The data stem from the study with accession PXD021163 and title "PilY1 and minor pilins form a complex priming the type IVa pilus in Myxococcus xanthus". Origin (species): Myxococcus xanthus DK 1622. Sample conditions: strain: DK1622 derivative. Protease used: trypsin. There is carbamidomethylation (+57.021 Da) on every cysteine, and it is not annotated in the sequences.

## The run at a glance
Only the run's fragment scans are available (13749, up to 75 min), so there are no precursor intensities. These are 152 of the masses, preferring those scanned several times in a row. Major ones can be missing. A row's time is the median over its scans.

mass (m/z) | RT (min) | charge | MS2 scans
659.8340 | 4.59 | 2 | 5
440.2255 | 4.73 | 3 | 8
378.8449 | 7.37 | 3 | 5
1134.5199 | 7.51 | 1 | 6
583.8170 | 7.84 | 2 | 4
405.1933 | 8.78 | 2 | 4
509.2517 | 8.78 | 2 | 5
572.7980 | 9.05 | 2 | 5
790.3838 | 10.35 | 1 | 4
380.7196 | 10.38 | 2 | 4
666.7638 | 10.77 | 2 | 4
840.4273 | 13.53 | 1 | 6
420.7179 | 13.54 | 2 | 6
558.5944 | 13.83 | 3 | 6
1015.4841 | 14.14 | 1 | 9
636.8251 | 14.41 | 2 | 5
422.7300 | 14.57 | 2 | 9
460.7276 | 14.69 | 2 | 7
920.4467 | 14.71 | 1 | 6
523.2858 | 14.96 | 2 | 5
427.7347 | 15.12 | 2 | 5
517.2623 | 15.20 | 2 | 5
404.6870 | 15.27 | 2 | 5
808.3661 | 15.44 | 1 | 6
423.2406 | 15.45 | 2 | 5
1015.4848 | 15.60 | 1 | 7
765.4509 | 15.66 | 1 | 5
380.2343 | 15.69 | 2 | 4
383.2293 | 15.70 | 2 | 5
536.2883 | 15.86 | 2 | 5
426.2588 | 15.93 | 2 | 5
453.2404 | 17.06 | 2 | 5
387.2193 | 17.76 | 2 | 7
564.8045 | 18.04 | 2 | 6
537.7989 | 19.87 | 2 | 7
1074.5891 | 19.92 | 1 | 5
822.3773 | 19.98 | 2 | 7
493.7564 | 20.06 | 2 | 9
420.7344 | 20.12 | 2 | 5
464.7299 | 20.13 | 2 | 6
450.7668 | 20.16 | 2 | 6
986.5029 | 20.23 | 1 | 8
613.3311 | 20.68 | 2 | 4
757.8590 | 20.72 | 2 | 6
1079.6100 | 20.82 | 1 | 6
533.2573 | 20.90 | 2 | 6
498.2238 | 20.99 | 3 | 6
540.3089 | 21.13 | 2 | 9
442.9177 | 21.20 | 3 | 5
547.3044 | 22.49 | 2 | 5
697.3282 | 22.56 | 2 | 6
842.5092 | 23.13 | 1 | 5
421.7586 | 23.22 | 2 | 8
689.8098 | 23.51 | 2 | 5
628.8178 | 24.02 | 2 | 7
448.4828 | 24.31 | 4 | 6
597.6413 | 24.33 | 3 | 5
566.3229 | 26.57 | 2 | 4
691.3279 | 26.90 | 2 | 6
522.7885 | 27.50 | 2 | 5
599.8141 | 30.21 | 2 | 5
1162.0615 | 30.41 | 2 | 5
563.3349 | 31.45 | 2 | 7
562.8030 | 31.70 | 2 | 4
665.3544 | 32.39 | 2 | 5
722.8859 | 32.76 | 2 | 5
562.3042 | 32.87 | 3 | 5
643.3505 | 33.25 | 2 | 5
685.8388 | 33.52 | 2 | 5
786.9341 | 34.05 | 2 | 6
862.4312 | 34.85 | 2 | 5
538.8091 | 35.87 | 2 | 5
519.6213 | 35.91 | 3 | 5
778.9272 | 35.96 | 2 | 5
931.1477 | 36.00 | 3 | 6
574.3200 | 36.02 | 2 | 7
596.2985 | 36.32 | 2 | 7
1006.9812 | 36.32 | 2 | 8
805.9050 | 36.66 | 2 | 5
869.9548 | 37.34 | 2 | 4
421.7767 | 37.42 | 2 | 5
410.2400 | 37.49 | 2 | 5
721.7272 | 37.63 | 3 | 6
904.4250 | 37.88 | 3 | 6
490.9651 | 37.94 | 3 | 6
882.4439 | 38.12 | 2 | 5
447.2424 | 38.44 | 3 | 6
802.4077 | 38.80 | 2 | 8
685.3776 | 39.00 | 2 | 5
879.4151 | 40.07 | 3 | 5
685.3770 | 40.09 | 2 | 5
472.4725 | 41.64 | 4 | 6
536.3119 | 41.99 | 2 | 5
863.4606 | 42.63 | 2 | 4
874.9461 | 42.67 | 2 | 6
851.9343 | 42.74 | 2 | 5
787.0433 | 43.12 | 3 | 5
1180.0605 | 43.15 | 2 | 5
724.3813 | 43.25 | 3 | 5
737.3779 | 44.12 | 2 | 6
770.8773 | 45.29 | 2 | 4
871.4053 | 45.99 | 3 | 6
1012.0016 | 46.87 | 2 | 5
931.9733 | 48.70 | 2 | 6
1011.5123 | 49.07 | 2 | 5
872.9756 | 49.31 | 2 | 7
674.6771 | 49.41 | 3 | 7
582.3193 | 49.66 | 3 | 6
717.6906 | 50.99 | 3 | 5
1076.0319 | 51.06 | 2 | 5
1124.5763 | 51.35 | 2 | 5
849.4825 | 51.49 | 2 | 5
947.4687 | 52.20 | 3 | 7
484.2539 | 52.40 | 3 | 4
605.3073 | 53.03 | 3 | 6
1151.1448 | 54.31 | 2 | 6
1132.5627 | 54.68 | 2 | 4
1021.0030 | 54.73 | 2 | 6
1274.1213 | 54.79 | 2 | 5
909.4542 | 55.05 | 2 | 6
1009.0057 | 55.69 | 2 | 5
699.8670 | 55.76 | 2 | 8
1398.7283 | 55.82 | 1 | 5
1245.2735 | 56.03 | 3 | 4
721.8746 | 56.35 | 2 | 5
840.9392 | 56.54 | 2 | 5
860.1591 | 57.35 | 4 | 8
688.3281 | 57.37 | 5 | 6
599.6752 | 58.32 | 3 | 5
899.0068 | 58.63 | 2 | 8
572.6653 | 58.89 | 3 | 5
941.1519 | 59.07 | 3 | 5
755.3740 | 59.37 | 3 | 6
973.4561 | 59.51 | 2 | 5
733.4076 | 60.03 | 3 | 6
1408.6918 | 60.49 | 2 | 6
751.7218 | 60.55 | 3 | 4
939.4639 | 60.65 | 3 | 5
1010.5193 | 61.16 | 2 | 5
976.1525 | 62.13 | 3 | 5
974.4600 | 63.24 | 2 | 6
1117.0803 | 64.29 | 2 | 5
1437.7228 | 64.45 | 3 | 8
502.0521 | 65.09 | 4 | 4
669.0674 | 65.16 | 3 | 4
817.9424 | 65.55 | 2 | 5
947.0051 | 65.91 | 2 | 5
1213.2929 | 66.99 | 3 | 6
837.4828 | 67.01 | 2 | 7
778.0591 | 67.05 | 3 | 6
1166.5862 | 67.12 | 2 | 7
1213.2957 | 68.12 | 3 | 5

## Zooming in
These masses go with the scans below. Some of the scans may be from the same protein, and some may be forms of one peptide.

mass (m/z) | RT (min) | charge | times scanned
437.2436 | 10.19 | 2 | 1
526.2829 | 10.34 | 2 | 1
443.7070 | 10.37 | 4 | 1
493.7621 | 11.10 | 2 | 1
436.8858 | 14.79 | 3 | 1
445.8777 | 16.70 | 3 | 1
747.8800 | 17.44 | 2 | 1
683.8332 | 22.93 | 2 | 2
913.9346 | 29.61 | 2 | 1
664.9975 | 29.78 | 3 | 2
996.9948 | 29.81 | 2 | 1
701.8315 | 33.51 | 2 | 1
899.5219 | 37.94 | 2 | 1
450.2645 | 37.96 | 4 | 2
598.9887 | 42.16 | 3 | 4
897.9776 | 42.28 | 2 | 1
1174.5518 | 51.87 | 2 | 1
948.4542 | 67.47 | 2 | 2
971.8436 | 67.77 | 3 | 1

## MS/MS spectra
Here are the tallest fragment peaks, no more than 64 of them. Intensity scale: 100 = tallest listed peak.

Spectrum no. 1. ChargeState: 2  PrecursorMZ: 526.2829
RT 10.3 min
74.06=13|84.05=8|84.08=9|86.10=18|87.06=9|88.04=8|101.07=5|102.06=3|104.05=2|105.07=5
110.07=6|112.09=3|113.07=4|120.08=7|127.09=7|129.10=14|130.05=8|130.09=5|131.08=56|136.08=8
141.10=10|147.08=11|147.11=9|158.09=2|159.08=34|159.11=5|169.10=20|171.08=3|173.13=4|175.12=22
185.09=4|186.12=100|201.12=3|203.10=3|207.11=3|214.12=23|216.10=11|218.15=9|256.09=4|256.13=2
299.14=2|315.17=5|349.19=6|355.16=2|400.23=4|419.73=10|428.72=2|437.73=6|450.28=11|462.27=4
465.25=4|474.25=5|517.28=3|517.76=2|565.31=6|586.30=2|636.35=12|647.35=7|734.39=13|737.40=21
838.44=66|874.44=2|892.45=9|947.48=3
Matches:
#1 NVTTADFKR (99%)
Assigned peaks: {"74.06": "imm(T)", "84.08": "imm(K-NH3)", "87.06": "a1", "88.04": "imm(D)", "112.09": "imm(R-NH3)", "120.08": "imm(F)", "158.09": "y1-NH3", "173.13": "internal-VT-CO", "175.12": "y1", "185.09": "internal-TT-H2O", "186.12": "a2", "201.12": "internal-VT", "203.10": "internal-TT", "214.12": "b2", "315.17": "b3", "419.73": "y7 2+", "450.28": "y3", "517.28": "p-H2O 2+", "517.76": "p-NH3 2+", "565.31": "y4", "636.35": "y5", "737.40": "y6", "838.44": "y7"}
Probably co-isolated: SAGTSGQLMAK (2+, m/z 525.77): y1 147.11, b2 159.08, b3 216.10, y2 218.15, y3 349.19, y4 462.27, y6 647.35, y7 734.39, y9 892.45

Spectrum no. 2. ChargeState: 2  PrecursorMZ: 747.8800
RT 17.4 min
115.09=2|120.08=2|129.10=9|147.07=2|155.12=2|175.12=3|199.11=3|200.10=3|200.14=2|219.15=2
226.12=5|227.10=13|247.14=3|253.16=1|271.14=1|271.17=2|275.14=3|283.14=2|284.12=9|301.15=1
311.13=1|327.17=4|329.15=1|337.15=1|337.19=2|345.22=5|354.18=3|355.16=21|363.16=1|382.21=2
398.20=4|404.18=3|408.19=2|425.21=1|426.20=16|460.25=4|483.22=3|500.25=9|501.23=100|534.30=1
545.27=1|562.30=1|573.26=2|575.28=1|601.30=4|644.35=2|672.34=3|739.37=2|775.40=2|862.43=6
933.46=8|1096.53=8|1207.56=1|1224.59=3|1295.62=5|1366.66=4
Matches:
#1 KAAQYASSIDDVAR (99%)
Assigned peaks: {"175.12": "y1", "200.14": "b2", "253.16": "b3-H2O", "271.17": "b3", "345.22": "y3", "382.21": "b4-NH3", "460.25": "y4", "534.30": "a5", "545.27": "b5-NH3", "562.30": "b5", "575.28": "y5", "739.37": "p-NH3 2+", "775.40": "y7", "862.43": "y8", "933.46": "y9", "1096.53": "y10", "1207.56": "y11-NH3", "1224.59": "y11", "1295.62": "y12", "1366.66": "y13"}

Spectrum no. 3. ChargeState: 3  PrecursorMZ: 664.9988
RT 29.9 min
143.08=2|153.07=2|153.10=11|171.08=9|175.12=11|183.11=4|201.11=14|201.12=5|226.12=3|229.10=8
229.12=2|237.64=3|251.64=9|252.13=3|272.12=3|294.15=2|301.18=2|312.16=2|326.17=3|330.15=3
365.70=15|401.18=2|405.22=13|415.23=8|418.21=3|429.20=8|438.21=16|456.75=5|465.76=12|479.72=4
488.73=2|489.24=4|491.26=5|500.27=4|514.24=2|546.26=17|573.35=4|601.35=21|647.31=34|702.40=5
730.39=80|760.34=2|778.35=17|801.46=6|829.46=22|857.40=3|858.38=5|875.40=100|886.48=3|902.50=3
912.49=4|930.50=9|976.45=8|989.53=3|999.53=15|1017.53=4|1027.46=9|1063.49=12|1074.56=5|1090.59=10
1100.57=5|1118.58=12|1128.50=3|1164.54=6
Matches:
#1 RTFPVEVTSTPMTGANER (99%)
Assigned peaks: {"175.12": "y1", "183.11": "internal-VT-H2O", "201.11": "internal-PM-CO", "201.12": "internal-VT", "229.10": "internal-PM", "229.12": "internal-VE", "251.64": "b4 2+", "301.18": "b5 2+", "326.17": "internal-PVE", "330.15": "internal-TPM", "365.70": "b6 2+", "401.18": "y3-NH3", "405.22": "b3", "415.23": "b7 2+", "418.21": "y3", "429.20": "y8-H2O 2+", "438.21": "y8 2+", "456.75": "b8-H2O 2+", "465.76": "b8 2+", "479.72": "y9-H2O 2+", "488.73": "y9 2+", "489.24": "y4", "500.27": "b9-H2O 2+", "546.26": "y5", "573.35": "a5", "601.35": "b5", "647.31": "y6", "702.40": "a6", "730.39": "b6", "760.34": "y7-H2O", "778.35": "y7", "801.46": "a7", "829.46": "b7", "858.38": "y8-NH3", "875.40": "y8", "902.50": "a8", "912.49": "b8-H2O", "930.50": "b8", "976.45": "y9", "999.53": "b9-H2O", "1017.53": "b9", "1063.49": "y10", "1090.59": "a10", "1100.57": "b10-H2O", "1118.58": "b10", "1164.54": "y11"}

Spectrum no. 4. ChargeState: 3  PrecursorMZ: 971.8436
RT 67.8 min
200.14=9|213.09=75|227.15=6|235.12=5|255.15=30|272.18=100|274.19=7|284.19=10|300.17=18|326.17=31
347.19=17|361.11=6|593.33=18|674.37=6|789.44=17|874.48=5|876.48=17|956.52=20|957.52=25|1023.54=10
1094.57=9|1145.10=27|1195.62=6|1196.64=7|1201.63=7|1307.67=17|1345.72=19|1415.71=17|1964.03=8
Matches:
#1 WIPDLPGATPHLSLGYTAFSPVFVAEK (90%)
Assigned peaks: {"213.09": "internal-PD", "235.12": "internal-PH", "272.18": "a2", "300.17": "b2", "326.17": "internal-IPD", "347.19": "y3", "593.33": "y5", "789.44": "y7", "876.48": "y8", "1023.54": "y9", "1094.57": "y10", "1145.10": "y22 2+", "1195.62": "y11", "1196.64": "y11 iso1", "1201.63": "y23 2+", "1307.67": "y25 2+", "1415.71": "y13"}

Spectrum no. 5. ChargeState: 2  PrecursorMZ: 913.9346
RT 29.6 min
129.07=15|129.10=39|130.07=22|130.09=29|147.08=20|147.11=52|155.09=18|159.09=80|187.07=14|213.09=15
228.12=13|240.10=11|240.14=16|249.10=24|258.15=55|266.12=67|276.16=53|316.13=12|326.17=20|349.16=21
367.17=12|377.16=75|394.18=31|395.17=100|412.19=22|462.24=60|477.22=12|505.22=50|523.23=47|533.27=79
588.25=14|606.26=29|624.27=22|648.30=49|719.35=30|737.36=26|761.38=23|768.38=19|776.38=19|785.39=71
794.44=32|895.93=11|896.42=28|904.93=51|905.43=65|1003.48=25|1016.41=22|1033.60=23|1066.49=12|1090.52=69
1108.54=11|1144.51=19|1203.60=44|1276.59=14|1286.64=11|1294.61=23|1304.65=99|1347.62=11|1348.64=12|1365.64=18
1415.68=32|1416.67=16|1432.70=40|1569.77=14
Matches:
#1 EQHQTLSNQLDAWEK (99%)
Assigned peaks: {"129.10": "y1-H2O", "130.09": "y1-NH3", "147.11": "y1", "159.09": "imm(W)", "187.07": "internal-DA", "240.10": "b2-H2O", "258.15": "y2-H2O", "266.12": "internal-QH", "276.16": "y2", "316.13": "internal-WE", "367.17": "a3", "377.16": "b3-H2O", "394.18": "internal-QHQ", "395.17": "b3", "462.24": "y3", "505.22": "b4-H2O", "523.23": "b4", "533.27": "y4", "606.26": "b5-H2O", "624.27": "b5", "648.30": "y5", "719.35": "b6-H2O", "737.36": "b6", "761.38": "y6", "785.39": "y13 2+", "904.93": "p-H2O 2+", "905.43": "p-NH3 2+", "1003.48": "y8", "1066.49": "b9", "1090.52": "y9", "1203.60": "y10", "1276.59": "b11-H2O", "1286.64": "y11-H2O", "1294.61": "b11", "1304.65": "y11", "1347.62": "b12-H2O", "1348.64": "b12-H2O iso1", "1365.64": "b12", "1415.68": "y12-NH3", "1432.70": "y12", "1569.77": "y13"}

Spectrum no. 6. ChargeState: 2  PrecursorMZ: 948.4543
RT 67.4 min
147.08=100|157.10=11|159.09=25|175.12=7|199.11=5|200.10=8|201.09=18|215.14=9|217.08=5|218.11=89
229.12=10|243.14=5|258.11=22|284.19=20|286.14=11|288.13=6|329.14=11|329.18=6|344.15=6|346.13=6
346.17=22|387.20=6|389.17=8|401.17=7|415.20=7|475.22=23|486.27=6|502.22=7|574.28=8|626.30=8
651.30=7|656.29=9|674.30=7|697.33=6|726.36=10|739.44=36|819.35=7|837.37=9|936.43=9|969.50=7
Matches:
#1 GVEDTTAYVVTWVEGAAQ (99%)
Assigned peaks: {"147.08": "y1", "157.10": "b2", "159.09": "imm(W)", "200.10": "y2-H2O", "201.09": "y2-NH3", "217.08": "internal-DT", "218.11": "y2", "229.12": "internal-VE", "258.11": "internal-EGA", "286.14": "b3", "288.13": "internal-TW", "329.14": "y4-NH3", "344.15": "internal-VED", "346.13": "internal-EDT", "346.17": "y4", "387.20": "internal-VTW", "389.17": "internal-DTTA", "401.17": "b4", "415.20": "internal-WVE", "475.22": "y5", "486.27": "internal-VVTW", "502.22": "b5", "574.28": "y6", "656.29": "b7-H2O", "674.30": "b7", "819.35": "b8-H2O", "837.37": "b8", "936.43": "b9"}

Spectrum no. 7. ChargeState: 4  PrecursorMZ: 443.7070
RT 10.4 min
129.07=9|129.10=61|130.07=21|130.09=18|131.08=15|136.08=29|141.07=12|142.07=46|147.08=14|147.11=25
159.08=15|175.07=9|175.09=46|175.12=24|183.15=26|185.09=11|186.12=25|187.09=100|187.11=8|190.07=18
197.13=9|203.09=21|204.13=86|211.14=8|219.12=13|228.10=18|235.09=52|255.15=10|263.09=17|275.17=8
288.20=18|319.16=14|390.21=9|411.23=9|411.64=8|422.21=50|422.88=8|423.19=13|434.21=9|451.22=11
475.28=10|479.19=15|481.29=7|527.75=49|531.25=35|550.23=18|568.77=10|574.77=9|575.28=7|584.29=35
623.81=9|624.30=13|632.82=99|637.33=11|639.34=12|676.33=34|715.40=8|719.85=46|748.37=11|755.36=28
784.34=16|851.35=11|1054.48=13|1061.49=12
Matches:
#1 MMASSPINRPHACDGK (99%)
Assigned peaks: {"129.10": "y1-H2O", "130.09": "y1-NH3", "131.08": "internal-AS-CO", "141.07": "internal-AS-H2O", "147.08": "internal-SS-CO", "147.11": "y1", "159.08": "internal-AS", "175.07": "internal-SS", "175.09": "internal-MA-CO", "183.15": "internal-PI-CO", "185.09": "internal-SP", "186.12": "y2-H2O", "187.11": "y2-NH3", "203.09": "internal-MA", "204.13": "y2", "211.14": "internal-PI", "235.09": "a2", "263.09": "b2", "319.16": "y3", "422.21": "y11 3+", "451.22": "y12 3+", "479.19": "y4", "481.29": "internal-PINR", "527.75": "y9 2+", "550.23": "y5", "584.29": "y10 2+", "623.81": "y11-H2O 2+", "624.30": "y11-NH3 2+", "632.82": "y11 2+", "676.33": "y12 2+", "715.40": "internal-PINRPH", "719.85": "y13 2+", "755.36": "y14 2+", "784.34": "y7", "1054.48": "y9"}

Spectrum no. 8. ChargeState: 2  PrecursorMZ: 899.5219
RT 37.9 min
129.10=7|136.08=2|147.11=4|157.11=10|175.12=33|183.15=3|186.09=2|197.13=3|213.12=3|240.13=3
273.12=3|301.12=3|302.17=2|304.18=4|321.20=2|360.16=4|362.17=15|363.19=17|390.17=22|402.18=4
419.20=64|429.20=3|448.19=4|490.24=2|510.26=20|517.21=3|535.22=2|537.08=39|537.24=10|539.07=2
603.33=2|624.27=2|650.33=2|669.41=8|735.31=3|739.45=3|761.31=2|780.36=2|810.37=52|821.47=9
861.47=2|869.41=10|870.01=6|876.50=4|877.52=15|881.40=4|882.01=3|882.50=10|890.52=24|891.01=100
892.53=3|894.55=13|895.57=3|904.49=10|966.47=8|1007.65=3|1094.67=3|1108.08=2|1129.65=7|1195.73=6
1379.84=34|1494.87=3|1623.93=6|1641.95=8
Matches:
#1 RFDALTSLPKPIQGVR (99%)
Assigned peaks: {"157.11": "y1-H2O", "175.12": "y1", "302.17": "internal-LTS", "304.18": "b2", "402.18": "b3-NH3", "419.20": "b3", "490.24": "b4", "603.33": "b5", "669.41": "y6", "821.47": "y15 2+", "876.50": "a8", "877.52": "y8-NH3", "890.52": "p-H2O 2+", "891.01": "p-NH3 2+", "894.55": "y8", "904.49": "b8", "1007.65": "y9", "1094.67": "y10", "1129.65": "b10", "1195.73": "y11", "1379.84": "y13", "1494.87": "y14", "1623.93": "b15", "1641.95": "y15"}

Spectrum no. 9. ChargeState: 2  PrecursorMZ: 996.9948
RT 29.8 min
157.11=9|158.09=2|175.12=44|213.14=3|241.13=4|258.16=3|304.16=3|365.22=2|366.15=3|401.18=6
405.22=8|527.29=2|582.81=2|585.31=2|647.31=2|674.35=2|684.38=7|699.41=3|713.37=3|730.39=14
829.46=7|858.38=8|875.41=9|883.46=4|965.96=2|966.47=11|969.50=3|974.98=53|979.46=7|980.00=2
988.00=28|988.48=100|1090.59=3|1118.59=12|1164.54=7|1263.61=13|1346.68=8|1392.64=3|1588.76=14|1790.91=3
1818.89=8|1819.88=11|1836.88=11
The same neutral mass as scan 3, in a different charge state and at about the same time. Recurring here: that scan's b3, b6, b7, b10, y1, y6, y8 and y11.
Matches:
#1 RTFPVEVTSTPMTGANER (99%)
Assigned peaks: {"157.11": "y1-H2O", "158.09": "y1-NH3", "175.12": "y1", "241.13": "b2-NH3", "258.16": "b2", "304.16": "y2", "401.18": "y3-NH3", "405.22": "b3", "647.31": "y6", "713.37": "b6-NH3", "730.39": "b6", "829.46": "b7", "858.38": "y8-NH3", "875.41": "y8", "988.00": "p-H2O 2+", "988.48": "p-NH3 2+", "1090.59": "a10", "1118.59": "b10", "1164.54": "y11", "1263.61": "y12", "1346.68": "b12", "1392.64": "y13", "1588.76": "y15", "1836.88": "y17"}

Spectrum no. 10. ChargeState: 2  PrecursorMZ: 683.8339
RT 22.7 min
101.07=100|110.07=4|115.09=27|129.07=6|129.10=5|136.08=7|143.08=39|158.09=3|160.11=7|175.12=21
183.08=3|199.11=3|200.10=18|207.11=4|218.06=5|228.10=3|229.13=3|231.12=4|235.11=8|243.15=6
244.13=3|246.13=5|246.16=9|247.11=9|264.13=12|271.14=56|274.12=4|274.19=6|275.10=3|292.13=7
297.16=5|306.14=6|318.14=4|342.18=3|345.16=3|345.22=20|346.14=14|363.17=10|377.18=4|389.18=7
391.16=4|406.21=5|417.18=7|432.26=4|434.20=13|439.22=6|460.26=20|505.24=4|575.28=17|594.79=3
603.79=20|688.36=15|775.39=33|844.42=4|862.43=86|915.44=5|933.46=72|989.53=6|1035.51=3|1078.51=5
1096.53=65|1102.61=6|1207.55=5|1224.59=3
Against scan 2, the neutral mass is about 128.09 Da lighter. Shared peaks include that scan's y3, y4, y5, y7, y8, y9, y10 and y11. Shifted by that mass: scan 2's b3 to 143.08 (b2 here), b5 to 434.20 (b4 here).
Matches:
#1 AAQYASSIDDVAR (99%)
Assigned peaks: {"101.07": "imm(Q)", "115.09": "a2", "136.08": "imm(Y)", "143.08": "b2", "158.09": "y1-NH3", "175.12": "y1", "200.10": "internal-AQ", "207.11": "internal-YA-CO", "229.13": "y2-NH3", "235.11": "internal-YA", "243.15": "a3", "246.16": "y2", "264.13": "internal-QY-CO", "271.14": "b3", "292.13": "internal-QY", "345.22": "y3", "363.17": "internal-AQY", "406.21": "a4", "417.18": "b4-NH3", "434.20": "b4", "460.26": "y4", "505.24": "b5", "575.28": "y5", "603.79": "y11-H2O 2+", "688.36": "y6", "775.39": "y7", "844.42": "y8-H2O", "862.43": "y8", "933.46": "y9", "1096.53": "y10", "1207.55": "y11-NH3", "1224.59": "y11"}

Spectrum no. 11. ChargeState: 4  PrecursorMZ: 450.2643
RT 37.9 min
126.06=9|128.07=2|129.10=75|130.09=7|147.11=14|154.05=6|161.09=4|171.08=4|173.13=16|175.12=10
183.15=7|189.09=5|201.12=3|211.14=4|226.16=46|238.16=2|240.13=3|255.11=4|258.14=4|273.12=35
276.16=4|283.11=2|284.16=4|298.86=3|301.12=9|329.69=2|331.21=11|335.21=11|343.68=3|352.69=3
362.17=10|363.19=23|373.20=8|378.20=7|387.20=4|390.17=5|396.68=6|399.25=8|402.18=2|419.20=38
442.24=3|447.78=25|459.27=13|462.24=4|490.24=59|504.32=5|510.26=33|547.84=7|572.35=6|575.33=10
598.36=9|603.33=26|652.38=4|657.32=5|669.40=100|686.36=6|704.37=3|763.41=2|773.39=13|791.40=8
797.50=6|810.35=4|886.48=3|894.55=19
Same neutral mass as scan 8, in a different charge state and at about the same time. Recurring here: that scan's b3, b4, b5, y1, y6 and y8.
Matches:
#1 RFDALTSLPKPIQGVR (99%)
Assigned peaks: {"161.09": "internal-TS-CO", "171.08": "internal-TS-H2O", "173.13": "internal-SL-CO", "175.12": "y1", "183.15": "internal-LP-CO", "189.09": "internal-TS", "201.12": "internal-SL", "211.14": "internal-LP", "226.16": "internal-PK", "298.86": "y8 3+", "331.21": "y3", "335.21": "y6 2+", "343.68": "b6-H2O 2+", "352.69": "b6 2+", "387.20": "b7-H2O 2+", "399.25": "y7 2+", "402.18": "b3-NH3", "419.20": "b3", "442.24": "y4-NH3", "447.78": "y8 2+", "459.27": "y4", "462.24": "a4", "490.24": "b4", "504.32": "y9 2+", "547.84": "y10 2+", "572.35": "y5", "575.33": "a5", "598.36": "y11 2+", "603.33": "b5", "652.38": "y6-NH3", "669.40": "y6", "686.36": "b6-H2O", "704.37": "b6", "763.41": "a7", "773.39": "b7-H2O", "791.40": "b7", "797.50": "y7", "886.48": "b8-H2O", "894.55": "y8"}

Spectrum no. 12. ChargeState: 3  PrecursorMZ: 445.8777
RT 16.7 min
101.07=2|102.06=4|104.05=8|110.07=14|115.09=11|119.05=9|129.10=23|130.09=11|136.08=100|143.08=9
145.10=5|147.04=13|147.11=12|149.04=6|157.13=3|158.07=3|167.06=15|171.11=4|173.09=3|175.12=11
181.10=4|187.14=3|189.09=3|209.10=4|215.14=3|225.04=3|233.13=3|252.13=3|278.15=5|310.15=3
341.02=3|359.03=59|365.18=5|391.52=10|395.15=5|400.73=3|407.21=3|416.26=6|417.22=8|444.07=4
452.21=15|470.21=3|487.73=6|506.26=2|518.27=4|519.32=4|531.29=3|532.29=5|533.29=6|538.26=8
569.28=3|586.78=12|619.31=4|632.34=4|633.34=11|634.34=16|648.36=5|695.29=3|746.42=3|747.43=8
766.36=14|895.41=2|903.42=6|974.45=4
Matches:
#1 YPTAHGACLSMK (99%)
Assigned peaks: {"104.05": "imm(M)", "110.07": "imm(H)", "129.10": "y1-H2O", "130.09": "y1-NH3", "136.08": "imm(Y)", "147.11": "y1", "233.13": "a2", "278.15": "y2", "310.15": "internal-TAH", "391.52": "y11 3+", "407.21": "internal-PTAH", "452.21": "y8 2+", "487.73": "y9 2+", "538.26": "y10 2+", "586.78": "y11 2+", "766.36": "y7", "903.42": "y8", "974.45": "y9"}

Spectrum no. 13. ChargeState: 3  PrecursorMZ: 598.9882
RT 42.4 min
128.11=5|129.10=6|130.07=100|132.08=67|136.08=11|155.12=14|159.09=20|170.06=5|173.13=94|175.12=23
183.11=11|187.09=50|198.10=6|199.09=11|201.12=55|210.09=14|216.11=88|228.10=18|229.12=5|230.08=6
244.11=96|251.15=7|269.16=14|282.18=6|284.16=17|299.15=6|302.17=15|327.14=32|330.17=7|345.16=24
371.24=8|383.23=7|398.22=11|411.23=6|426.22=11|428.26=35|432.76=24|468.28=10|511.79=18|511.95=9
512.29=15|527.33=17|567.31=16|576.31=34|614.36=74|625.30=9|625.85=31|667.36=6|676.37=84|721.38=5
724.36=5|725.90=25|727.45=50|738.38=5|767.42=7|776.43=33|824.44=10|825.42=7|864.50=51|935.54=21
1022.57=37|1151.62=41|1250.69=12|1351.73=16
Matches:
#1 GWTVTVESAHLSVGPVR (99%)
Assigned peaks: {"159.09": "imm(W)", "173.13": "internal-TV-CO", "175.12": "y1", "183.11": "internal-TV-H2O", "201.12": "internal-TV", "216.11": "a2", "229.12": "internal-VE", "244.11": "b2", "251.15": "internal-HL", "284.16": "internal-TVT-H2O", "302.17": "internal-TVT", "327.14": "b3-H2O", "330.17": "internal-TVE", "345.16": "b3", "371.24": "y3", "411.23": "y4-NH3", "426.22": "b4-H2O", "428.26": "y4", "432.76": "y8 2+", "468.28": "y9 2+", "511.79": "y10 2+", "527.33": "y5", "567.31": "y11-H2O 2+", "576.31": "y11 2+", "614.36": "y6", "625.85": "y12 2+", "667.36": "y13-H2O 2+", "676.37": "y13 2+", "725.90": "y14 2+", "727.45": "y7", "767.42": "y15-H2O 2+", "776.43": "y15 2+", "864.50": "y8", "935.54": "y9", "1022.57": "y10", "1151.62": "y11", "1250.69": "y12", "1351.73": "y13"}

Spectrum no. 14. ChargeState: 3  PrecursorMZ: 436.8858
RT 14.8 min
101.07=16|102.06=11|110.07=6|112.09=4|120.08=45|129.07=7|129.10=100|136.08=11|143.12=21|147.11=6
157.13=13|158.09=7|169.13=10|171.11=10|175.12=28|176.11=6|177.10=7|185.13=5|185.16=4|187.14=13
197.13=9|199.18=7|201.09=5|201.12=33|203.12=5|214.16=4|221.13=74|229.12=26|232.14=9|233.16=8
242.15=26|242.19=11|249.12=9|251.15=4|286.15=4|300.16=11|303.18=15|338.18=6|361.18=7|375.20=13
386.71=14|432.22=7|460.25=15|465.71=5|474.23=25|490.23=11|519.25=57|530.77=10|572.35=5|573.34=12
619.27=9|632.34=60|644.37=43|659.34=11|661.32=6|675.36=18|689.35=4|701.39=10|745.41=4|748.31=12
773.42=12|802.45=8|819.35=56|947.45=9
Matches:
#1 TFLKAEEDAER (99%)
Assigned peaks: {"102.06": "imm(E)", "112.09": "imm(R-NH3)", "120.08": "imm(F)", "158.09": "y1-NH3", "175.12": "y1", "221.13": "a2", "249.12": "b2", "286.15": "y2-H2O", "375.20": "y3", "465.71": "y8-NH3 2+", "474.23": "y8 2+", "490.23": "y4", "530.77": "y9 2+", "619.27": "y5", "748.31": "y6", "819.35": "y7", "947.45": "y8"}
Probably co-isolated: VEALVEGR (2+, m/z 436.75): b2 229.12, y2 232.14, b3 300.16, y3 361.18, y4 460.25, y5 573.34, y6 644.37, y7 773.42

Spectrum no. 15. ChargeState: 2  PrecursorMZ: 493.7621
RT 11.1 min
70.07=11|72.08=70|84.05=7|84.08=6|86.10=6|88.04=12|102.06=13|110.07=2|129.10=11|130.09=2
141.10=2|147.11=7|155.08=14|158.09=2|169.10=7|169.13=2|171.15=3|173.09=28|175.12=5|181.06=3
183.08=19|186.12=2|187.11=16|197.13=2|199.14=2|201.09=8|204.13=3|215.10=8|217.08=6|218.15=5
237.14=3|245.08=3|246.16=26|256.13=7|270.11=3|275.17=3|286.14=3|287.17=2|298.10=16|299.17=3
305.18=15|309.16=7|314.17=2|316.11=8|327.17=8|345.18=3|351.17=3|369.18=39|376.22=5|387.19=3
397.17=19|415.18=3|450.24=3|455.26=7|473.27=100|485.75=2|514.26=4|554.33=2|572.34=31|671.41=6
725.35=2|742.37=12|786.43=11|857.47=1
Matches:
#1 EADVVPASAK (99%)
Assigned peaks: {"70.07": "imm(P)", "72.08": "imm(V)", "84.05": "imm(E-H2O)", "84.08": "imm(K-NH3)", "88.04": "imm(D)", "102.06": "a1", "129.10": "y1-H2O", "130.09": "y1-NH3", "141.10": "internal-PA-CO", "147.11": "y1", "169.10": "internal-PA", "169.13": "internal-VP-CO", "171.15": "internal-VV-CO", "173.09": "a2", "183.08": "b2-H2O", "187.11": "internal-DV-CO", "197.13": "internal-VP", "199.14": "internal-VV", "201.09": "b2", "215.10": "internal-DV", "218.15": "y2", "237.14": "y5 2+", "256.13": "internal-PAS", "286.14": "internal-ADV", "287.17": "y3-H2O", "298.10": "b3-H2O", "305.18": "y3", "314.17": "internal-DVV", "316.11": "b3", "327.17": "internal-PASA", "376.22": "y4", "387.19": "a4", "397.17": "b4-H2O", "415.18": "b4", "455.26": "y5-H2O", "473.27": "y5", "554.33": "y6-H2O", "572.34": "y6", "671.41": "y7", "786.43": "y8", "857.47": "y9"}

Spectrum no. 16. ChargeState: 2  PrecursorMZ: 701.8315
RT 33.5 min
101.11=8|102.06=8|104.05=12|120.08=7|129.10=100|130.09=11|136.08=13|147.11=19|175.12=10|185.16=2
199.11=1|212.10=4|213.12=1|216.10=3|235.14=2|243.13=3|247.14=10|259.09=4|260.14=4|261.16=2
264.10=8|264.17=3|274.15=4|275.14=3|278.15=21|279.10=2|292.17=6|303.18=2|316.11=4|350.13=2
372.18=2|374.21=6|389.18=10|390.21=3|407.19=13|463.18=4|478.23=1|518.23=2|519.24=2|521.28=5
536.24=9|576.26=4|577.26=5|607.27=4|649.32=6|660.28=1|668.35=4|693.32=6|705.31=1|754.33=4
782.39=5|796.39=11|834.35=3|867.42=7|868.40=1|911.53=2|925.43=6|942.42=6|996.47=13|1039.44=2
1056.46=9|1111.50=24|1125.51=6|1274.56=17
Matches:
#1 KYDAEFLEEMK (99%)
Assigned peaks: {"101.11": "a1", "102.06": "imm(E)", "104.05": "imm(M)", "120.08": "imm(F)", "129.10": "y1-H2O", "130.09": "y1-NH3", "136.08": "imm(Y)", "147.11": "y1", "243.13": "internal-LE", "259.09": "internal-EE", "260.14": "y2-H2O", "261.16": "internal-FL", "264.17": "a2", "274.15": "b2-H2O", "275.14": "b2-NH3", "278.15": "y2", "279.10": "internal-YD", "292.17": "b2", "316.11": "internal-DAE", "350.13": "internal-YDA", "372.18": "internal-LEE", "389.18": "b3-H2O", "390.21": "internal-EFL", "407.19": "b3", "463.18": "internal-DAEF", "478.23": "b4", "518.23": "y4-H2O", "519.24": "internal-EFLE", "536.24": "y4", "607.27": "b5", "649.32": "y5", "693.32": "p-NH3 2+", "754.33": "b6", "796.39": "y6", "867.42": "b7", "925.43": "y7", "996.47": "b8", "1111.50": "y9", "1125.51": "b9", "1274.56": "y10"}

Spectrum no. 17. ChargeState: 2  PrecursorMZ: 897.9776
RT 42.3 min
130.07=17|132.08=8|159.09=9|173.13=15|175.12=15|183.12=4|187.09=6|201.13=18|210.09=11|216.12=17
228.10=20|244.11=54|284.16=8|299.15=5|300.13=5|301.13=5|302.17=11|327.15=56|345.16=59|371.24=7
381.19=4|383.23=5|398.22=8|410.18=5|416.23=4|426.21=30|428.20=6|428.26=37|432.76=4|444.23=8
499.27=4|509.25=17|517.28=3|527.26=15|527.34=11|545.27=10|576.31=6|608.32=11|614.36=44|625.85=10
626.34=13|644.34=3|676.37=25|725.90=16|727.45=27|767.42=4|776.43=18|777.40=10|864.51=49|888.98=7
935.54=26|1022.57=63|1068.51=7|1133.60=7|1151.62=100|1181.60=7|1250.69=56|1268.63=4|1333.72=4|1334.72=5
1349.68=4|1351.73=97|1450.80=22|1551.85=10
The same neutral mass as scan 13, in a different charge state and at about the same time. Recurring here: that scan's y11, y11 2+, y12, y12 2+, y13, y13 2+, y14 2+ and y15 2+.
Matches:
#1 GWTVTVESAHLSVGPVR (99%)
Assigned peaks: {"244.11": "b2", "284.16": "internal-TVT-H2O", "302.17": "internal-TVT", "327.15": "b3-H2O", "345.16": "b3", "371.24": "y3", "416.23": "a4", "426.21": "b4-H2O", "428.26": "y4", "432.76": "y8 2+", "444.23": "b4", "517.28": "a5", "527.26": "b5-H2O", "527.34": "y5", "545.27": "b5", "576.31": "y11 2+", "614.36": "y6", "625.85": "y12 2+", "644.34": "b6", "676.37": "y13 2+", "725.90": "y14 2+", "727.45": "y7", "767.42": "y15-H2O 2+", "776.43": "y15 2+", "864.51": "y8", "888.98": "p-H2O 2+", "935.54": "y9", "1022.57": "y10", "1068.51": "b10", "1133.60": "y11-H2O", "1151.62": "y11", "1181.60": "b11", "1250.69": "y12", "1268.63": "b12", "1333.72": "y13-H2O", "1334.72": "y13-NH3", "1349.68": "b13-H2O", "1351.73": "y13", "1450.80": "y14", "1551.85": "y15"}

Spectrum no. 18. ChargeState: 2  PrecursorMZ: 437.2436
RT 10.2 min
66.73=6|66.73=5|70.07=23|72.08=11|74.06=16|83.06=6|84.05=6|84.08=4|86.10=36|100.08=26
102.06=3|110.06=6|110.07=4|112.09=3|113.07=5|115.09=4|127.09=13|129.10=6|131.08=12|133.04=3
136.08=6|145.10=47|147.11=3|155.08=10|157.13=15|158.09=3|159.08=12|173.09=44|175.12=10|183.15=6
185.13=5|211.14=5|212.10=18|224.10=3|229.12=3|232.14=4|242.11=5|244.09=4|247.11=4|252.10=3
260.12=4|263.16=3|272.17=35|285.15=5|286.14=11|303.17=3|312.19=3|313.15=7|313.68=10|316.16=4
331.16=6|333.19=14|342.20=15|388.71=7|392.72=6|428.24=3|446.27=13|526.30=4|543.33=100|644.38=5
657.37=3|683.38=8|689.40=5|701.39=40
Matches:
#1 ATGTPLTGR (99%)
Assigned peaks: {"70.07": "imm(P)", "74.06": "imm(T)", "86.10": "imm(L/I)", "112.09": "imm(R-NH3)", "131.08": "internal-TG-CO", "145.10": "a2", "155.08": "b2-H2O", "158.09": "y1-NH3", "159.08": "internal-TG", "173.09": "b2", "175.12": "y1", "183.15": "internal-PL-CO", "211.14": "internal-PL", "212.10": "b3-H2O", "232.14": "y2", "242.11": "internal-TGT-H2O", "260.12": "internal-TGT", "263.16": "y5-H2O 2+", "272.17": "y5 2+", "303.17": "a4", "312.19": "internal-TPL", "313.15": "b4-H2O", "313.68": "y6-H2O 2+", "316.16": "y3-NH3", "331.16": "b4", "333.19": "y3", "342.20": "y7-H2O 2+", "392.72": "y8-H2O 2+", "428.24": "p-H2O 2+", "446.27": "y4", "526.30": "y5-NH3", "543.33": "y5", "644.38": "y6", "683.38": "y7-H2O", "701.39": "y7"}

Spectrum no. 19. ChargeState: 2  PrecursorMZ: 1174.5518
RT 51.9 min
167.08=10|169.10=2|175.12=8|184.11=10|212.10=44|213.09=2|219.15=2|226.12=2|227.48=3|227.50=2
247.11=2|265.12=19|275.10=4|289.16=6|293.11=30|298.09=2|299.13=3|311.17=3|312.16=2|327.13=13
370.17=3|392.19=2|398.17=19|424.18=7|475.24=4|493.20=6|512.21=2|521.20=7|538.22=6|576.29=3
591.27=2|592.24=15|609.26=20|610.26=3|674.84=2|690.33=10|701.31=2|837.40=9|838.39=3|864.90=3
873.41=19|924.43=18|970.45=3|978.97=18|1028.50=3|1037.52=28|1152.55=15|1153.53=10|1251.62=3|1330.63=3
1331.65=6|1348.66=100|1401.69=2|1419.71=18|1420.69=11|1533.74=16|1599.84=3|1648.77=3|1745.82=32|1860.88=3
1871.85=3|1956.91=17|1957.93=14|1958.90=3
Matches:
#1 EYVPNPDNAPVDLSFNTWNR (99%)
Assigned peaks: {"169.10": "internal-AP", "175.12": "y1", "184.11": "internal-PN-CO", "212.10": "internal-PN", "213.09": "internal-PD", "265.12": "a2", "275.10": "b2-H2O", "289.16": "y2", "293.11": "b2", "311.17": "internal-VPN", "312.16": "internal-PVD", "327.13": "internal-NPD", "392.19": "b3", "398.17": "internal-PDNA", "424.18": "internal-PNPD", "475.24": "y3", "538.22": "internal-PNPDN", "576.29": "y4", "609.26": "internal-PNPDNA", "674.84": "y11 2+", "690.33": "y5", "837.40": "y6", "864.90": "y15-NH3 2+", "873.41": "y15 2+", "924.43": "y7", "970.45": "y17-NH3 2+", "978.97": "y17 2+", "1028.50": "y18 2+", "1037.52": "y8", "1152.55": "y9", "1251.62": "y10", "1331.65": "y11-NH3", "1348.66": "y11", "1401.69": "y12-H2O", "1419.71": "y12", "1533.74": "y13", "1648.77": "y14", "1745.82": "y15", "1956.91": "y17"}

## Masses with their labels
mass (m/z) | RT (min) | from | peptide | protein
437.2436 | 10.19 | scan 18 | ATGTPLTGR | Peptidase M1 membrane alanine aminopeptidase domain-containing protein (Q1D7L1)
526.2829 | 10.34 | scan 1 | NVTTADFKR | Peptidase M1 membrane alanine aminopeptidase domain-containing protein (Q1D7L1)
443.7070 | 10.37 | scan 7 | MMASSPINRPHACDGK | Peptidase M1 membrane alanine aminopeptidase domain-containing protein (Q1D7L1)
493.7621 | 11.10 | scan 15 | EADVVPASAK | Peptidase M1 membrane alanine aminopeptidase domain-containing protein (Q1D7L1)
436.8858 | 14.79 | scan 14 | TFLKAEEDAER | Peptidase M1 membrane alanine aminopeptidase domain-containing protein (Q1D7L1)
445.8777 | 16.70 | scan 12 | YPTAHGACLSMK | Peptidase M1 membrane alanine aminopeptidase domain-containing protein (Q1D7L1)
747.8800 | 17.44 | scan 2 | KAAQYASSIDDVAR | Peptidase M1 membrane alanine aminopeptidase domain-containing protein (Q1D7L1)
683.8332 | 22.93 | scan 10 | AAQYASSIDDVAR | Peptidase M1 membrane alanine aminopeptidase domain-containing protein (Q1D7L1)
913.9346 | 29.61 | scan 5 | EQHQTLSNQLDAWEK | Peptidase M1 membrane alanine aminopeptidase domain-containing protein (Q1D7L1)
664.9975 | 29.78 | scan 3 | RTFPVEVTSTPMTGANER | Lipoprotein (Q1CVX8)
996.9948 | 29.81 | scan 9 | RTFPVEVTSTPMTGANER | Lipoprotein (Q1CVX8)
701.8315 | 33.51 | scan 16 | KYDAEFLEEMK | Peptidase M1 membrane alanine aminopeptidase domain-containing protein (Q1D7L1)
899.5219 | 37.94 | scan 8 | RFDALTSLPKPIQGVR | Lipoprotein (Q1CVX8)
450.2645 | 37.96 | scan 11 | RFDALTSLPKPIQGVR | Lipoprotein (Q1CVX8)
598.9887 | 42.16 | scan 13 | GWTVTVESAHLSVGPVR | Lipoprotein (Q1CVX8)
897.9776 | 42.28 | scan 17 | GWTVTVESAHLSVGPVR | Lipoprotein (Q1CVX8)
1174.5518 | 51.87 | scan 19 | EYVPNPDNAPVDLSFNTWNR | Peptidase M1 membrane alanine aminopeptidase domain-containing protein (Q1D7L1)
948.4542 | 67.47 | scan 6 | GVEDTTAYVVTWVEGAAQ | Lipoprotein (Q1CVX8)
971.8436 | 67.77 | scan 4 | WIPDLPGATPHLSLGYTAFSPVFVAEK | Peptidase M1 membrane alanine aminopeptidase domain-containing protein (Q1D7L1)

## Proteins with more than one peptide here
- Scans 1, 2, 4, 5, 7, 10, 12, 14, 15, 16, 18 and 19: 12 peptides of Peptidase M1 membrane alanine aminopeptidase domain-containing protein (MXAN_3159, Q1D7L1). These scans cover residues 123-134, 274-284, 325-344, 443-456, 526-545, 569-584, 614-640, 736-745, 792-800 and 905-919 of its 1103 residues.
- Scans 3, 6, 8, 9, 11, 13 and 17: 4 peptides of Lipoprotein (MXAN_7332, Q1CVX8). These scans cover residues 30-64, 166-181 and 235-252 of its 252 residues.